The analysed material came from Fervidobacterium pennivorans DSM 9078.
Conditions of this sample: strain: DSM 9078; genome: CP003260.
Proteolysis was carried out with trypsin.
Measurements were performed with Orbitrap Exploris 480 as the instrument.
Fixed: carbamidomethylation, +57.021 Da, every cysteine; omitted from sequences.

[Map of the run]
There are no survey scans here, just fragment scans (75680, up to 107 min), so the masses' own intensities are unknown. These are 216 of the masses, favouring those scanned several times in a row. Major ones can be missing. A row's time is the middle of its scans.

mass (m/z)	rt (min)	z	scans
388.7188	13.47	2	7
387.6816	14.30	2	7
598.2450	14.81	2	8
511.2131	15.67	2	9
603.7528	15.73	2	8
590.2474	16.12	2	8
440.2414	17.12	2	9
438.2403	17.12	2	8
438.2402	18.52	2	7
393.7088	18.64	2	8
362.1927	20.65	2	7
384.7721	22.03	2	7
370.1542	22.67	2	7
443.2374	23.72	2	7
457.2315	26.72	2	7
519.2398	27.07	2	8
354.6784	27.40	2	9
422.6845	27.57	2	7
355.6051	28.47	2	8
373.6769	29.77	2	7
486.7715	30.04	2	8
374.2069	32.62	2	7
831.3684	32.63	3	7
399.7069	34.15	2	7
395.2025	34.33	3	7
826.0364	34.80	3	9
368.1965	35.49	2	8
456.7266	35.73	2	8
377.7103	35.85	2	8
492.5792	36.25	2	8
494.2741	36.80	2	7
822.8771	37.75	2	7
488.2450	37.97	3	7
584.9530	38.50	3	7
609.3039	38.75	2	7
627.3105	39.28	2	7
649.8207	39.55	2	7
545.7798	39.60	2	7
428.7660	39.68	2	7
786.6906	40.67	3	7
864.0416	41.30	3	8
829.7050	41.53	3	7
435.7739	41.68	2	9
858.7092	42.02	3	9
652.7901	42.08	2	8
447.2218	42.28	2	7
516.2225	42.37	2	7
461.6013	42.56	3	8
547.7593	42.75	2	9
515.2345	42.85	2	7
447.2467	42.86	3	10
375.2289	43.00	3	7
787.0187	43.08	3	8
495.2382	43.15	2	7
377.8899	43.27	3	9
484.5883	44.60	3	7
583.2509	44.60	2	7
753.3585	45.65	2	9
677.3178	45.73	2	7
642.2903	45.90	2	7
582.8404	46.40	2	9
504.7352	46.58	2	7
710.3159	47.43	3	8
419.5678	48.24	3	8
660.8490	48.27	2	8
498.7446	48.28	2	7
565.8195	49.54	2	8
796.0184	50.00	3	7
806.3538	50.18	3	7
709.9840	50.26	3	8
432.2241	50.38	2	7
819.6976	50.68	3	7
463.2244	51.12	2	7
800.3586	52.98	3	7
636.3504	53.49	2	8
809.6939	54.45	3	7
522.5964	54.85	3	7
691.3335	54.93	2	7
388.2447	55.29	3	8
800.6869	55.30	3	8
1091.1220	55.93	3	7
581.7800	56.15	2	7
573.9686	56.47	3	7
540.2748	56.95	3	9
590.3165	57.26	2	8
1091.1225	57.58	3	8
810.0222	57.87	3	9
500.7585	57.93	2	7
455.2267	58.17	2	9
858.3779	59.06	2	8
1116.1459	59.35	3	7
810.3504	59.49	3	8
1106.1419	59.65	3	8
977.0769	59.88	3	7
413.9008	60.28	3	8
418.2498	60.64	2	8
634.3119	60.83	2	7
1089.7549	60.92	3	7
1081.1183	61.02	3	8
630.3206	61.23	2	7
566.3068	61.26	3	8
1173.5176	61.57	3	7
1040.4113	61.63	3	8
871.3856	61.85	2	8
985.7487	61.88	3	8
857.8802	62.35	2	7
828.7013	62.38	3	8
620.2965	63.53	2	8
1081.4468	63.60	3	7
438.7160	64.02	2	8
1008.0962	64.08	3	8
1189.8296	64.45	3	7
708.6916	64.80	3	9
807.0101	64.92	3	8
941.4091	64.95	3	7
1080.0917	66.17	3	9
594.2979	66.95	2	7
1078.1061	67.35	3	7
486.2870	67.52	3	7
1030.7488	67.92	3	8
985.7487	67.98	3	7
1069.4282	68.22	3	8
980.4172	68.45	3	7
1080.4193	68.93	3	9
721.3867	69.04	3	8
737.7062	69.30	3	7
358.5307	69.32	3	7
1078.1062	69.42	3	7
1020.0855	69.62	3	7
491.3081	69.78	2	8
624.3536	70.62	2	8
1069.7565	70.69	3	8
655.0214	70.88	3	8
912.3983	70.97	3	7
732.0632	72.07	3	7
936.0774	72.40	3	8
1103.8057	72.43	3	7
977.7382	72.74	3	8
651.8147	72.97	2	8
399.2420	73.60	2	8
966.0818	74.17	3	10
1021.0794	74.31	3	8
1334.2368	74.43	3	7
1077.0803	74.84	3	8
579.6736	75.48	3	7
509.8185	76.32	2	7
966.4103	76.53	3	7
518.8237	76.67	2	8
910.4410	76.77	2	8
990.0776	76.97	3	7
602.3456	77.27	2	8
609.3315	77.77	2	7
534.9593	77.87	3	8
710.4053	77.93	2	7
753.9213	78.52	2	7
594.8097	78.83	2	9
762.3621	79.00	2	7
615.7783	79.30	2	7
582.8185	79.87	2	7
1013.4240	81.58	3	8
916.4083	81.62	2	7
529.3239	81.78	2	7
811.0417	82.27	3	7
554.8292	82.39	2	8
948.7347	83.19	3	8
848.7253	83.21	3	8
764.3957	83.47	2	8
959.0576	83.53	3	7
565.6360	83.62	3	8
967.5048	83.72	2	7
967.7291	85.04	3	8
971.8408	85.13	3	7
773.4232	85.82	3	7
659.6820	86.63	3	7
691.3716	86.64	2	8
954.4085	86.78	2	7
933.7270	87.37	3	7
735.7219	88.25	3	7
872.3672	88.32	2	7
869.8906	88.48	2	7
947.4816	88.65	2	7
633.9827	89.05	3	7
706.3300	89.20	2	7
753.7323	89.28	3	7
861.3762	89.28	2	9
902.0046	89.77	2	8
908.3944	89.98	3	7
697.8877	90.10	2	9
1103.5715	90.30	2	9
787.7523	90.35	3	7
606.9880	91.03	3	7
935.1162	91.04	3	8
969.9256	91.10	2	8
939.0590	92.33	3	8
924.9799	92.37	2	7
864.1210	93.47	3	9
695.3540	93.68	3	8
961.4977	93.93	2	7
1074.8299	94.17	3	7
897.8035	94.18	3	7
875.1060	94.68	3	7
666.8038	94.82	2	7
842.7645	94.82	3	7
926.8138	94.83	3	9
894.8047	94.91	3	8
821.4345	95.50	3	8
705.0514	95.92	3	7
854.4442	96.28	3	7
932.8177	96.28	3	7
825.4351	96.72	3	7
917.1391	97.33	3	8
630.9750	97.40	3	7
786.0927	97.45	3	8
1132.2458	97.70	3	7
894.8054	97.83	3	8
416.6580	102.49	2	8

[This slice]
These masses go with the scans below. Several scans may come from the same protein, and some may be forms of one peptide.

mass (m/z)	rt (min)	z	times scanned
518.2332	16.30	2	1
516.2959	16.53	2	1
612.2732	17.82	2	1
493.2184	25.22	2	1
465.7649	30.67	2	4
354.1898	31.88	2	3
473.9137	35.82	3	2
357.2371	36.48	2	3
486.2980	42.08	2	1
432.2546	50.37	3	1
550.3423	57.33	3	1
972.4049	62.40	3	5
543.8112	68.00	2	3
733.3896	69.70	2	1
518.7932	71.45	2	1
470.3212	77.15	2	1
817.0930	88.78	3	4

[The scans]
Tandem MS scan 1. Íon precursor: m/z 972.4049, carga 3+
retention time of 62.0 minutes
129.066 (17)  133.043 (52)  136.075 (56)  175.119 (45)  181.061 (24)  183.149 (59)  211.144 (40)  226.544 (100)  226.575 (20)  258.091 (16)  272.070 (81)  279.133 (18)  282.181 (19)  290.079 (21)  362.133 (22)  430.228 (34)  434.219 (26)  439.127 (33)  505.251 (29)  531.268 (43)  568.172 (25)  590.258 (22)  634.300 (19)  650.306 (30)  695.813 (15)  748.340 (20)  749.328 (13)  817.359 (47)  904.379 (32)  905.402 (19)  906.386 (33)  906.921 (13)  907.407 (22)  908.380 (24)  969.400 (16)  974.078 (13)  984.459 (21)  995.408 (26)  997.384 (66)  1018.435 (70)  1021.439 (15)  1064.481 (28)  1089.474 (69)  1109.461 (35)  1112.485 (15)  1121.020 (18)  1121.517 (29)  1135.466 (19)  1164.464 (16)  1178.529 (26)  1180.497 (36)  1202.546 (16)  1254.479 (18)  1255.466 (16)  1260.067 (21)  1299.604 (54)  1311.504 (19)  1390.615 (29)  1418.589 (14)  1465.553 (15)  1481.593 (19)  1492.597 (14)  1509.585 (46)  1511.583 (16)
Leading candidate: no confident match

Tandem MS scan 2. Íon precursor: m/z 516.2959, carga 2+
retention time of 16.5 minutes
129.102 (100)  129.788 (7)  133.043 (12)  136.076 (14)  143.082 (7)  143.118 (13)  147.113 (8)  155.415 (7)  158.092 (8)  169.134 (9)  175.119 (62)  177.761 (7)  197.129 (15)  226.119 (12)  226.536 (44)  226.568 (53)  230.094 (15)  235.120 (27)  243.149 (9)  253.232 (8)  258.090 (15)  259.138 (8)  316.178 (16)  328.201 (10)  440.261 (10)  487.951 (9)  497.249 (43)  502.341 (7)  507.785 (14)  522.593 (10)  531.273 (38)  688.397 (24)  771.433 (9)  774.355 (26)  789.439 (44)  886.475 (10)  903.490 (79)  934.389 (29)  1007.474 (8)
Leading candidate: KNTGEIITR
Probability correct: 99%
Lower-ranked matches: nothing close
From: ABC-type multidrug transport system, ATPase and permease component (Ferpe_1073, H9UCD6)
Peak annotations: y1-NH3 at 158.092; y1 at 175.119; b2-NH3 at 226.119; b2 at 243.149; y2-NH3 at 259.138; y4 at 502.341; precursor-NH3++ at 507.785; y6 at 688.397; y7-H2O at 771.433; y7 at 789.439; y8-NH3 at 886.475; y8 at 903.490

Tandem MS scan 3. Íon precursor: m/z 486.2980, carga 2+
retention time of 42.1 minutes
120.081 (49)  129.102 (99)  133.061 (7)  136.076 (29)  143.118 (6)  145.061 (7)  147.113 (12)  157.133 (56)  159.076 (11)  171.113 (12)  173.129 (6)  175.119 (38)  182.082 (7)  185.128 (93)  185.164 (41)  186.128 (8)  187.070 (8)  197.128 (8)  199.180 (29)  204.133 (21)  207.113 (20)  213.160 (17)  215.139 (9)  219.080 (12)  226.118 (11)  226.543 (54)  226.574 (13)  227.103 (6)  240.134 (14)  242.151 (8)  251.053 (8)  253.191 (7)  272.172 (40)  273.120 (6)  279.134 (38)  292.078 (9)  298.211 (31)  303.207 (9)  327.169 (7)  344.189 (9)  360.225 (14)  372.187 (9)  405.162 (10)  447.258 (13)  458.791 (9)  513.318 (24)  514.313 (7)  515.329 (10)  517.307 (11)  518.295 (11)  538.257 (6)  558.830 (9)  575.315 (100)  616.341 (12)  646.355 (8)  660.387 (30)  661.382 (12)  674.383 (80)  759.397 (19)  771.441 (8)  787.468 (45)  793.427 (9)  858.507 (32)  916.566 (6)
Leading candidate: IAIVGASGVGK
Probability correct: 99%
Lower-ranked matches: nothing close
From: ABC-type multidrug transport system, ATPase and permease component (Ferpe_1073, H9UCD6)
Peak annotations: y1-H2O at 129.102; y1 at 147.113; a2 at 157.133; b2 at 185.128; y2 at 204.133; internal-GASG at 273.120; b3 at 298.211; y3 at 303.207; y4 at 360.225; y5 at 447.258; y6 at 518.295; y7 at 575.315; y8 at 674.383; y9 at 787.468; y10 at 858.507

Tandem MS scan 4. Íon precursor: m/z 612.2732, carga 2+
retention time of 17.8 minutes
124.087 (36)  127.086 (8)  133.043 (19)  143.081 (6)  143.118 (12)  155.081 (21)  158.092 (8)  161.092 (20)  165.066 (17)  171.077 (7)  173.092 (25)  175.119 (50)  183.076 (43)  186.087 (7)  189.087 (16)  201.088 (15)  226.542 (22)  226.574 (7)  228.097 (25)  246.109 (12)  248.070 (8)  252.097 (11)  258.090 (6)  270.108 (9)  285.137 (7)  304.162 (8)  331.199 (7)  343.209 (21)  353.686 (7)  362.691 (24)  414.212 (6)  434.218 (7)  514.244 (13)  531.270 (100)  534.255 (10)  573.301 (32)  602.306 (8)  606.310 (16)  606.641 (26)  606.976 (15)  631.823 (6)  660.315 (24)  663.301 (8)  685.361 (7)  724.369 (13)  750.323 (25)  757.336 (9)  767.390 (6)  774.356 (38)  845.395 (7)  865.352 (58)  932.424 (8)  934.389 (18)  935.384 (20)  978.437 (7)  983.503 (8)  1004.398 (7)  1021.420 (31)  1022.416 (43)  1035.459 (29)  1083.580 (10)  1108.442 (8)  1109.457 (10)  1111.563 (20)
Leading candidate: TSGIDSETEER
Probability correct: 99%
Lower-ranked matches: nothing close
From: ABC-type multidrug transport system, ATPase and permease component (Ferpe_1073, H9UCD6)
Peak annotations: y1-NH3 at 158.092; a2 at 161.092; b2-H2O at 171.077; y1 at 175.119; b2 at 189.087; b3-H2O at 228.097; b3 at 246.109; y2 at 304.162; y4 at 534.255; y5 at 663.301; y6 at 750.323; y7 at 865.352; y8 at 978.437; y9 at 1035.459

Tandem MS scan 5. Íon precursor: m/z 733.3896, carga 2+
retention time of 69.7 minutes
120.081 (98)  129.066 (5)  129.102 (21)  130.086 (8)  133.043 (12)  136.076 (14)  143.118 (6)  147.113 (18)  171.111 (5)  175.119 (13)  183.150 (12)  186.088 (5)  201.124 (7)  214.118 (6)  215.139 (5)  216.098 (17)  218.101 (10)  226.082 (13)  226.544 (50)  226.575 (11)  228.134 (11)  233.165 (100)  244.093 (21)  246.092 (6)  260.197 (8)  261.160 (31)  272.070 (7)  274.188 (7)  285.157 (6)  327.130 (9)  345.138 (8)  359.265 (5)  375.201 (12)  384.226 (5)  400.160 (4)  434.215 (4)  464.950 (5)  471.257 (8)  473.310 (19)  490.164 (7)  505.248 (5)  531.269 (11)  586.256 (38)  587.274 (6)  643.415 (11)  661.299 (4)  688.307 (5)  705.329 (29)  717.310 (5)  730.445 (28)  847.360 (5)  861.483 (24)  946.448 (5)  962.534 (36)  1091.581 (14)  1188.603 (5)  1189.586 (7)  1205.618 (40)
Leading candidate: FINETMSGINVIK
Probability correct: 99%
Lower-ranked matches: nothing close
From: ABC-type multidrug transport system, ATPase and permease component (Ferpe_1073, H9UCD6)
Peak annotations: imm(F) at 120.081; y1-H2O at 129.102; y1-NH3 at 130.086; internal-GI-CO at 143.118; y1 at 147.113; internal-GI at 171.111; internal-NV at 214.118; internal-NE-CO at 216.098; internal-NE-H2O at 226.082; internal-IN at 228.134; a2 at 233.165; internal-NE at 244.093; y2 at 260.197; b2 at 261.160; internal-GIN at 285.157; internal-NET-H2O at 327.130; internal-NET at 345.138; y3 at 359.265; b3 at 375.201; internal-GINV at 384.226; y4 at 473.310; y6 at 643.415; y7 at 730.445; y8 at 861.483; y9 at 962.534; y10 at 1091.581; y11-NH3 at 1188.603; y11 at 1205.618

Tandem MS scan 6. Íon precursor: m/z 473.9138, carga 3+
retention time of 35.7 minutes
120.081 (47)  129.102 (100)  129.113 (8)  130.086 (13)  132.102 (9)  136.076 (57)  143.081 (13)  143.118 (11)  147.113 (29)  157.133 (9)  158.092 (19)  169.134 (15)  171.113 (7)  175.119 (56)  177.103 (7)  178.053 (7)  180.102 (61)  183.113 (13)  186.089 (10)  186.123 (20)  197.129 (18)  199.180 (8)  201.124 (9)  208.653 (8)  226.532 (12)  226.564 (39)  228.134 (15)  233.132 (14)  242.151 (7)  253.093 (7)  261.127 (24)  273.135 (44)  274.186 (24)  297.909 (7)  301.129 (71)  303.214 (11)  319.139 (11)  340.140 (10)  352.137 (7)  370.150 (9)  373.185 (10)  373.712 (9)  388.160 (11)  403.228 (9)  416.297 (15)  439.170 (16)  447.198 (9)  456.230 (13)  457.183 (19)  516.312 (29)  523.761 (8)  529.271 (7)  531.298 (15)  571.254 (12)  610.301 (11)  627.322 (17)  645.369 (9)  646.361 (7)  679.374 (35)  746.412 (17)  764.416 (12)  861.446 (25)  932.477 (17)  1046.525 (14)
Leading candidate: LM(ox)LNADTNDLKR
Probability correct: 99%
Lower-ranked matches: nothing close
From: ABC-type multidrug transport system, ATPase and permease component (Ferpe_1073, H9UCD6)
Peak annotations: imm(R) at 129.113; y1-NH3 at 158.092; y1 at 175.119; b2-CH4SO at 197.129; y3++ at 208.653; a2 at 233.132; b2 at 261.127; y2 at 303.214; y6++ at 373.712; y3 at 416.297; y9++ at 523.761; y5 at 645.369; y6 at 746.412; y7 at 861.446; y8 at 932.477; y9 at 1046.525

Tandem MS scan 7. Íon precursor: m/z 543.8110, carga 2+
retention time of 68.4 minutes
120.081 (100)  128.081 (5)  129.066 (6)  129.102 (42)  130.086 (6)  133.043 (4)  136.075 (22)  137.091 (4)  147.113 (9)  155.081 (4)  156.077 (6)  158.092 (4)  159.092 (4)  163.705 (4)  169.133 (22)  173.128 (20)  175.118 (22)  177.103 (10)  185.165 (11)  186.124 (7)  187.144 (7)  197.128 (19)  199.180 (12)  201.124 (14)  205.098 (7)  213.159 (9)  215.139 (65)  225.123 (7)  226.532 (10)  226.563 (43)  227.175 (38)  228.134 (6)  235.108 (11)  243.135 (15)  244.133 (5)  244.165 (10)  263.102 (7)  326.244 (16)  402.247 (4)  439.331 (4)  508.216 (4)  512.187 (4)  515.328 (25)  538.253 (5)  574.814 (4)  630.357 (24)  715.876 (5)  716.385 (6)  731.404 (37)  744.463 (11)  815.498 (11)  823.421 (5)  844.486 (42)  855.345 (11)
Leading candidate: EILTDLNLR
Probability correct: 99%
Lower-ranked matches: nothing close
From: ABC-type multidrug transport system, ATPase and permease component (Ferpe_1073, H9UCD6)
Peak annotations: y1-NH3 at 158.092; y1 at 175.118; a2 at 215.139; b2-H2O at 225.123; b2 at 243.135; y3 at 402.247; y4 at 515.328; y5 at 630.357; y6 at 731.404; y7 at 844.486

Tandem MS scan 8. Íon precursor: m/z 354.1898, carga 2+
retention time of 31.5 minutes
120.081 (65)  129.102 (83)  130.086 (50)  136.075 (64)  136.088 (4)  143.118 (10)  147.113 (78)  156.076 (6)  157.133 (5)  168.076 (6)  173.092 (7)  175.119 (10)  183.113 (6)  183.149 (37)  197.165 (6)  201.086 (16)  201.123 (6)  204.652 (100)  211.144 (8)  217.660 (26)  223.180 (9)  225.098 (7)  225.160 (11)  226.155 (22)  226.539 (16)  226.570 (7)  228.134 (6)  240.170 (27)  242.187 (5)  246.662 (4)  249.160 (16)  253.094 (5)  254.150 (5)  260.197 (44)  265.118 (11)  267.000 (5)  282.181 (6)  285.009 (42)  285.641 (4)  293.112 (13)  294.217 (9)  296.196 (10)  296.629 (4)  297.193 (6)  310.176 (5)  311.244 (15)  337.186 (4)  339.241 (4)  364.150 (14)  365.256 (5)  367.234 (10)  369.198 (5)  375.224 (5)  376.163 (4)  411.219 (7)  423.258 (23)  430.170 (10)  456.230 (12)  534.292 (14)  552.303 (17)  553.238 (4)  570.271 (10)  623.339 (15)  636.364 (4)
Leading candidate: unidentified

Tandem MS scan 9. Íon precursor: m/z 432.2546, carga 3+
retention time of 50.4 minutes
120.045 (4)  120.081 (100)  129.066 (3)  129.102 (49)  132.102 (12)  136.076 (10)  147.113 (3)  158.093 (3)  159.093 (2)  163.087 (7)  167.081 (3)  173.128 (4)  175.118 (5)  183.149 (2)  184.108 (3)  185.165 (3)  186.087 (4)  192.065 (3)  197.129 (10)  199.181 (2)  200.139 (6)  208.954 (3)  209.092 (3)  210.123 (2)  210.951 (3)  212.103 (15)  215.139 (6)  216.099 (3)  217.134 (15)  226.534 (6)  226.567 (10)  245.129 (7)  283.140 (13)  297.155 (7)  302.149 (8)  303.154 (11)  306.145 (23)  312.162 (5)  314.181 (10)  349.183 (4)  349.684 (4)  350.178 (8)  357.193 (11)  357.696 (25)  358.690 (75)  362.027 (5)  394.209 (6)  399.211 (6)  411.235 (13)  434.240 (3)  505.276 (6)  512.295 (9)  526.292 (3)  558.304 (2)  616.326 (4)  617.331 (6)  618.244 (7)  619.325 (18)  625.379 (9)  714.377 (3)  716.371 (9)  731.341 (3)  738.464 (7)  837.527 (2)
Leading candidate: EINTVIIISHR
Probability correct: 90%
Lower-ranked matches: nothing close
From: ABC-type multidrug transport system, ATPase and permease component (Ferpe_1073, H9UCD6)
Peak annotations: y1-NH3 at 158.093; y1 at 175.118; a2 at 215.139; y3 at 399.211; y4 at 512.295; y5 at 625.379; y6 at 738.464; y7 at 837.527

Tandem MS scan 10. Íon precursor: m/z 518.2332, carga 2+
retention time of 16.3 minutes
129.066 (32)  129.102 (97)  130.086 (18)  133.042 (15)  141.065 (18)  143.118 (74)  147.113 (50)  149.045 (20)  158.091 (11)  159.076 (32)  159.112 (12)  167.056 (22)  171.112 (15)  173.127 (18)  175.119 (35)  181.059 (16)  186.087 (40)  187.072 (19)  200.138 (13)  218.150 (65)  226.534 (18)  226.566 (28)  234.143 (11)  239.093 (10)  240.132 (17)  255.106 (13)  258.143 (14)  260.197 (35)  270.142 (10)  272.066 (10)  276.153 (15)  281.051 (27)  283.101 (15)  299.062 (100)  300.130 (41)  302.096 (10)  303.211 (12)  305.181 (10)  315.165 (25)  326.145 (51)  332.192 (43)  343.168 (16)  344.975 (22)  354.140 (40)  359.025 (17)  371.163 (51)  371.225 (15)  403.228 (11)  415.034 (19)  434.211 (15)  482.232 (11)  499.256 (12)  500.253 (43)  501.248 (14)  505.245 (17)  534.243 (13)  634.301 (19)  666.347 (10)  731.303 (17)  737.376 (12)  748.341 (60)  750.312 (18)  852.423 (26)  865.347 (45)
Against scan 4, this peptide measures about 188.08 Da lighter. Shared peaks include scan 4's y1, y4, y6 and y7.
Leading candidate: GIDSETEER
Probability correct: 65%
Lower-ranked matches: nothing close
From: ABC-type multidrug transport system, ATPase and permease component (Ferpe_1073, H9UCD6), if the peptide is right
Peak annotations: a2 at 143.118; y1-NH3 at 158.091; b2 at 171.112; y1 at 175.119; a3 at 258.143; y4 at 534.243; y6 at 750.312; y7 at 865.347

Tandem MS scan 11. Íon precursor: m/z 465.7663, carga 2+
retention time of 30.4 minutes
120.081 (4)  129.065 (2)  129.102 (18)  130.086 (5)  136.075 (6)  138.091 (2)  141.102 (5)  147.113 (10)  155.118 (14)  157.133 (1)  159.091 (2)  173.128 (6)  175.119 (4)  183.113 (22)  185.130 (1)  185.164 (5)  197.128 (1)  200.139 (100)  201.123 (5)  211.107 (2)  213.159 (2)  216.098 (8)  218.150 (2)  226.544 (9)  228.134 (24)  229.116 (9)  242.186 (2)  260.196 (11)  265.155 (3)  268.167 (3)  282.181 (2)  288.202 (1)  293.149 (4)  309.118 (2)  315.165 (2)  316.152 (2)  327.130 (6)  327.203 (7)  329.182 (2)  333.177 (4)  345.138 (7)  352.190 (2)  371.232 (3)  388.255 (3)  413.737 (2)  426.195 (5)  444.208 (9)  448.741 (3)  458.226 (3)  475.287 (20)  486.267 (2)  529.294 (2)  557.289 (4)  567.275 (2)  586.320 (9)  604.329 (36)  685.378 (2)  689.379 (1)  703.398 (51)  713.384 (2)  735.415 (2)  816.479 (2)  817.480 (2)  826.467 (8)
Leading candidate: NLVESQIK
Probability correct: 99%
Lower-ranked matches: nothing close
From: ABC-type multidrug transport system, ATPase and permease component (Ferpe_1073, H9UCD6)
Peak annotations: y1-H2O at 129.102; y1-NH3 at 130.086; y1 at 147.113; internal-LV-CO at 185.164; a2 at 200.139; internal-VE-CO at 201.123; b2-NH3 at 211.107; internal-LV at 213.159; internal-SQ at 216.098; b2 at 228.134; internal-VE at 229.116; y2-H2O at 242.186; y2 at 260.196; internal-VES at 316.152; internal-ESQ-H2O at 327.130; b3 at 327.203; internal-SQI at 329.182; internal-ESQ at 345.138; y3-NH3 at 371.232; y3 at 388.255; internal-VESQ at 444.208; internal-ESQI at 458.226; y4 at 475.287; y5-H2O at 586.320; y5 at 604.329; y6 at 703.398; y7 at 816.479; y7 isotope at 817.480

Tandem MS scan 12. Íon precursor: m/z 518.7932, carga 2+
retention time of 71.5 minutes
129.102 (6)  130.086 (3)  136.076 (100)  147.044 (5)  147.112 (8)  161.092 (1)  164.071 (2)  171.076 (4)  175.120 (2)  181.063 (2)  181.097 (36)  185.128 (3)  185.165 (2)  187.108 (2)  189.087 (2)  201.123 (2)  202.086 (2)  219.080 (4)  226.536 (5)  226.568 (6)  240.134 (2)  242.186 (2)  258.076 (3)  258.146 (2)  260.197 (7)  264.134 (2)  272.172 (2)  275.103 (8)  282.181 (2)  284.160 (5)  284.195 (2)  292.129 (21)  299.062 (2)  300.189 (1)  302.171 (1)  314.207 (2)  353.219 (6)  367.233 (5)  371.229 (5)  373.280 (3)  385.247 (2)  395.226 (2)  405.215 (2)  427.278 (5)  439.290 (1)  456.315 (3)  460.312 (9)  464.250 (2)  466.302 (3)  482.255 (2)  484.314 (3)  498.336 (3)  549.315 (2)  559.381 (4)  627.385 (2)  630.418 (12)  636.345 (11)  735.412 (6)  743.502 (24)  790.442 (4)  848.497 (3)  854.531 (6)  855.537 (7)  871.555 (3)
Leading candidate: STLVSLFNR
Probability correct: 90%
Lower-ranked matches: nothing close
From: ABC-type multidrug transport system, ATPase and permease component (Ferpe_1073, H9UCD6)
Peak annotations: a2 at 161.092; b2-H2O at 171.076; y1 at 175.120; b2 at 189.087; b3-H2O at 284.160; b3 at 302.171; y4 at 549.315; y5 at 636.345; y6 at 735.412; y7 at 848.497
Probably co-isolated: YQLAVSLLK (2+, m/z 517.82): y1 at 147.112; y2 at 260.197; b2 at 292.129; y3 at 373.280; b3 at 405.215; y4 at 460.312; y5 at 559.381; y6 at 630.418; y7 at 743.502

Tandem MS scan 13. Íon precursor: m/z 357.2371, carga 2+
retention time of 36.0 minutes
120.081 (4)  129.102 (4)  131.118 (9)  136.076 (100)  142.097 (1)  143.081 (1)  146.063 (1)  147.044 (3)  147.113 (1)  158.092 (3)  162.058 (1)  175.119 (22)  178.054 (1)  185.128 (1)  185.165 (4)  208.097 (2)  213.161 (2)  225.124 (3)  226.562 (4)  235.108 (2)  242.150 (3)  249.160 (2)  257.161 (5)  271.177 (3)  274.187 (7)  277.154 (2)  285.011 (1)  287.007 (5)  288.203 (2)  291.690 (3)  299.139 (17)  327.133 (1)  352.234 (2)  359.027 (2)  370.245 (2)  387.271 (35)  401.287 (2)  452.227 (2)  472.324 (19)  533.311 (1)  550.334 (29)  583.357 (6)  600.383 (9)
Leading candidate: LAGALLR
Probability correct: 99%
Lower-ranked matches: nothing close
From: ABC-type multidrug transport system, ATPase and permease component (Ferpe_1073, H9UCD6)
Peak annotations: y1-NH3 at 158.092; y1 at 175.119; b2 at 185.128; b3 at 242.150; y2-NH3 at 271.177; y2 at 288.203; y3 at 401.287; y4 at 472.324; y6-NH3 at 583.357; y6 at 600.383

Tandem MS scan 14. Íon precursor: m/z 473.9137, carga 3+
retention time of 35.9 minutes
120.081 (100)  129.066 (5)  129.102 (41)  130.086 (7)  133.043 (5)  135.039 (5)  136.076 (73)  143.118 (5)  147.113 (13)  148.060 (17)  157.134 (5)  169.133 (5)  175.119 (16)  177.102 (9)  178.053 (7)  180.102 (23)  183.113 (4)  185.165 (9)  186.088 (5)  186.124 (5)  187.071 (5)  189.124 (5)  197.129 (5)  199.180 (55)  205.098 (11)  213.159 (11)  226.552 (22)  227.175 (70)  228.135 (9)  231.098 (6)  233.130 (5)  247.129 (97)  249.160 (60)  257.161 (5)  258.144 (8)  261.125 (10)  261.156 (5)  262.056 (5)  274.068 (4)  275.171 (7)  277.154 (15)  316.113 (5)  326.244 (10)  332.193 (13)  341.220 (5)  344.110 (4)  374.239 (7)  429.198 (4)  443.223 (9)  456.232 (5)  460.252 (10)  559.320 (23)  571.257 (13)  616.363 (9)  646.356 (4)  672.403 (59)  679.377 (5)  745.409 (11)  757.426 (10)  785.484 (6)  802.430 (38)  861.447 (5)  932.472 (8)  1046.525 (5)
The same precursor as scan 6 and at about the same time. Shared peaks include scan 6's b2, y1, y7, y8 and y9.
Leading candidate: LM(ox)LNADTNDLKR
Probability correct: 75%
Lower-ranked matches: nothing close
From: ABC-type multidrug transport system, ATPase and permease component (Ferpe_1073, H9UCD6), if the peptide is right
Peak annotations: y1 at 175.119; b2-CH4SO at 197.129; a2 at 233.130; y4-H2O++ at 257.161; b2 at 261.125; y7 at 861.447; y8 at 932.472; y9 at 1046.525

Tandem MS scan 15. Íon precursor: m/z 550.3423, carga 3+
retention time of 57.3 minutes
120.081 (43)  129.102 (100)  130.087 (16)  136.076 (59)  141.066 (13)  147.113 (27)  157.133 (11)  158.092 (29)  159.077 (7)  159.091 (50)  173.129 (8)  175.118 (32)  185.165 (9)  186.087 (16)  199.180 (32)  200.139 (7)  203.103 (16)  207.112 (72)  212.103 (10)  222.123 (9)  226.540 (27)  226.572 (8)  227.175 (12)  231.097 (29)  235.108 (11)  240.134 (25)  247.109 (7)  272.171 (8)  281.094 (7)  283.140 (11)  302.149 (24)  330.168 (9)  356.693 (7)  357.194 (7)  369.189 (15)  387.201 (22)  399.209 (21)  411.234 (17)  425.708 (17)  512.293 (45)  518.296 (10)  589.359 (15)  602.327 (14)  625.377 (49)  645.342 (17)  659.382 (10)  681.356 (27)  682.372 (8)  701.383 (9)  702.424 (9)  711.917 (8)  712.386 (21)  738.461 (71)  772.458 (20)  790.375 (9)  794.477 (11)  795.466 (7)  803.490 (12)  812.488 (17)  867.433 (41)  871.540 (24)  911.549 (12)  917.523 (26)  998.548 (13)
Against scan 9, the neutral mass is about 354.26 Da heavier. The peaks in common include that scan's y1, y3, y4, y5 and y6.
Leading candidate: ILKEINTVIIISHR
Probability correct: 99%
Lower-ranked matches: nothing close
From: ABC-type multidrug transport system, ATPase and permease component (Ferpe_1073, H9UCD6)
Peak annotations: y1-NH3 at 158.092; y1 at 175.118; a2 at 199.180; b2 at 227.175; y3 at 399.209; y4 at 512.293; y9-NH3++ at 518.296; y5 at 625.377; y12++ at 711.917; y6 at 738.461; b7-H2O at 794.477; b7-NH3 at 795.466; b7 at 812.488; b8 at 911.549

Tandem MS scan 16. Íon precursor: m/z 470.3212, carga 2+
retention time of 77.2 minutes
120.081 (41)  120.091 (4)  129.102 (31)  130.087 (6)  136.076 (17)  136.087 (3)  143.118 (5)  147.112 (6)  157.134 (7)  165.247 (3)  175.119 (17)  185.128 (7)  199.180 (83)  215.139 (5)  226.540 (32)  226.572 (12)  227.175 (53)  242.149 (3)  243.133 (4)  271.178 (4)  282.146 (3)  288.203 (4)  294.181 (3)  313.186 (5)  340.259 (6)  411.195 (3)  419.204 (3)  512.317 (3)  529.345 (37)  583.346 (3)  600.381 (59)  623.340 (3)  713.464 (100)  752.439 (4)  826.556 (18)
Against scan 13, this peptide measures about 226.17 Da heavier. The peaks in common include that scan's y1, y2 and y6.
Leading candidate: ILLAGALLR
Probability correct: 95%
Lower-ranked matches: nothing close
From: ABC-type multidrug transport system, ATPase and permease component (Ferpe_1073, H9UCD6)
Peak annotations: internal-LA-CO at 157.134; y1 at 175.119; internal-LA at 185.128; a2 at 199.180; b2 at 227.175; internal-LAG at 242.149; y2-NH3 at 271.178; y2 at 288.203; internal-LAGA at 313.186; b3 at 340.259; y5-NH3 at 512.317; y5 at 529.345; y6 at 600.381; y7 at 713.464; y8 at 826.556

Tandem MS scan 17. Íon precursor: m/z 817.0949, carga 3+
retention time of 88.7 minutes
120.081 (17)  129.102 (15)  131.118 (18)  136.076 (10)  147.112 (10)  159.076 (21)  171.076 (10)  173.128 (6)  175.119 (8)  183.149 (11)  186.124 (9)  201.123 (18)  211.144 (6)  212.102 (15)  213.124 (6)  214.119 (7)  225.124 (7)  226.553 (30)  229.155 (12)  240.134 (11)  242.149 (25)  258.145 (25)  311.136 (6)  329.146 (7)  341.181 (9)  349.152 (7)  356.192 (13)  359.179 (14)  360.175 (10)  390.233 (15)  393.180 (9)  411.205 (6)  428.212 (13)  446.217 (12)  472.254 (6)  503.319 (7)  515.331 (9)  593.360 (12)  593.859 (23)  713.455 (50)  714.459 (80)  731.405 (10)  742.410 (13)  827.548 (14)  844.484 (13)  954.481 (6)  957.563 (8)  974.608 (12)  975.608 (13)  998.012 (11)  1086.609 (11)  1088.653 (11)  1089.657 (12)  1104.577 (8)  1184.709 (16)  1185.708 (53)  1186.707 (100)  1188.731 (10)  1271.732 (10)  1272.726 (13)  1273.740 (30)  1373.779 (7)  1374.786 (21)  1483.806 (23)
Relative to scan 7, the neutral mass is about 1362.66 Da heavier. Shared peaks include scan 7's y1, y4, y6 and y7.
Leading candidate: LQNVSFNYPDGKEILTDLNLR
Probability correct: 99%
Lower-ranked matches: nothing close
From: ABC-type multidrug transport system, ATPase and permease component (Ferpe_1073, H9UCD6)
Peak annotations: imm(F) at 120.081; imm(Y) at 136.076; y1 at 175.119; b2-NH3 at 225.124; b2 at 242.149; b3 at 356.192; y4 at 515.331; y6 at 731.405; y13++ at 742.410; y7 at 844.484; y8 at 957.563; y17++ at 998.012; y9 at 1086.609; y19++ at 1104.577; y11 at 1271.732; y11 isotope at 1272.726; y13 at 1483.806

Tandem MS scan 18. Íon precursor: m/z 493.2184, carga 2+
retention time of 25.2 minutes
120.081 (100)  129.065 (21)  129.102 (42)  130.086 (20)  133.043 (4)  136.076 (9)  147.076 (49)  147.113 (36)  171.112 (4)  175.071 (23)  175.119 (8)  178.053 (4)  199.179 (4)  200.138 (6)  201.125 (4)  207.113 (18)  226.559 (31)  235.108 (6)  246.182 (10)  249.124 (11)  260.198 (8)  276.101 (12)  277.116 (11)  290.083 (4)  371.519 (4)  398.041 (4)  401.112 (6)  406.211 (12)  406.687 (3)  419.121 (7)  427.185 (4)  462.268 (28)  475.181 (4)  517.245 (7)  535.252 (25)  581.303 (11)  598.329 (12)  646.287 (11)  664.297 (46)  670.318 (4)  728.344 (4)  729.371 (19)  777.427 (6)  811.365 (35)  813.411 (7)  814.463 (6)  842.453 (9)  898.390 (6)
Leading candidate: SSFEECVK
Probability correct: 99%
Lower-ranked matches: nothing close
From: ABC-type multidrug transport system, ATPase and permease component (Ferpe_1073, H9UCD6)
Peak annotations: imm(F) at 120.081; y1-H2O at 129.102; y1-NH3 at 130.086; imm(C(cam)) at 133.043; a2 at 147.076; y1 at 147.113; b2 at 175.071; internal-SF-CO at 207.113; internal-SF at 235.108; y2 at 246.182; internal-FE-CO at 249.124; internal-FE at 277.116; internal-EC at 290.083; internal-EEC-H2O at 401.112; y3 at 406.211; internal-EEC at 419.121; y4-H2O at 517.245; y4 at 535.252; y5-H2O at 646.287; y5 at 664.297; y6 at 811.365; y7 at 898.390

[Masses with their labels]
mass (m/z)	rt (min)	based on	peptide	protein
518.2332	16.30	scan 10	GIDSETEER (uncertain)	ABC-type multidrug transport system, ATPase and permease component (H9UCD6), if the peptide is right
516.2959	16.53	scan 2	KNTGEIITR	ABC-type multidrug transport system, ATPase and permease component (H9UCD6)
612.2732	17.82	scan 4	TSGIDSETEER	ABC-type multidrug transport system, ATPase and permease component (H9UCD6)
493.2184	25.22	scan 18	SSFEECVK	ABC-type multidrug transport system, ATPase and permease component (H9UCD6)
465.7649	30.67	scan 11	NLVESQIK	ABC-type multidrug transport system, ATPase and permease component (H9UCD6)
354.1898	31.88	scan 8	not assigned	-
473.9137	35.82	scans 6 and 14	LM(ox)LNADTNDLKR	ABC-type multidrug transport system, ATPase and permease component (H9UCD6)
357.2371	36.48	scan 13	LAGALLR	ABC-type multidrug transport system, ATPase and permease component (H9UCD6)
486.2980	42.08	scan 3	IAIVGASGVGK	ABC-type multidrug transport system, ATPase and permease component (H9UCD6)
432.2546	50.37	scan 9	EINTVIIISHR	ABC-type multidrug transport system, ATPase and permease component (H9UCD6)
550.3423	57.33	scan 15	ILKEINTVIIISHR	ABC-type multidrug transport system, ATPase and permease component (H9UCD6)
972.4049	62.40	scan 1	not assigned	-
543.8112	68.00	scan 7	EILTDLNLR	ABC-type multidrug transport system, ATPase and permease component (H9UCD6)
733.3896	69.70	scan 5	FINETMSGINVIK	ABC-type multidrug transport system, ATPase and permease component (H9UCD6)
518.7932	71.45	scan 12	STLVSLFNR	ABC-type multidrug transport system, ATPase and permease component (H9UCD6)
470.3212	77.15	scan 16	ILLAGALLR	ABC-type multidrug transport system, ATPase and permease component (H9UCD6)
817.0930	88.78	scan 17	LQNVSFNYPDGKEILTDLNLR	ABC-type multidrug transport system, ATPase and permease component (H9UCD6)

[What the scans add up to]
- Scans 2, 3, 4, 5, 6, 7, 9, 11, 12, 13, 15, 16, 17 and 18: 14 peptides of ABC-type multidrug transport system, ATPase and permease component (Ferpe_1073, H9UCD6). These scans cover residues 89-117, 188-208, 332-352, 359-378, 473-481, 492-502 and 507-520 of its 564 residues. Scans 10 and 14 may belong here too.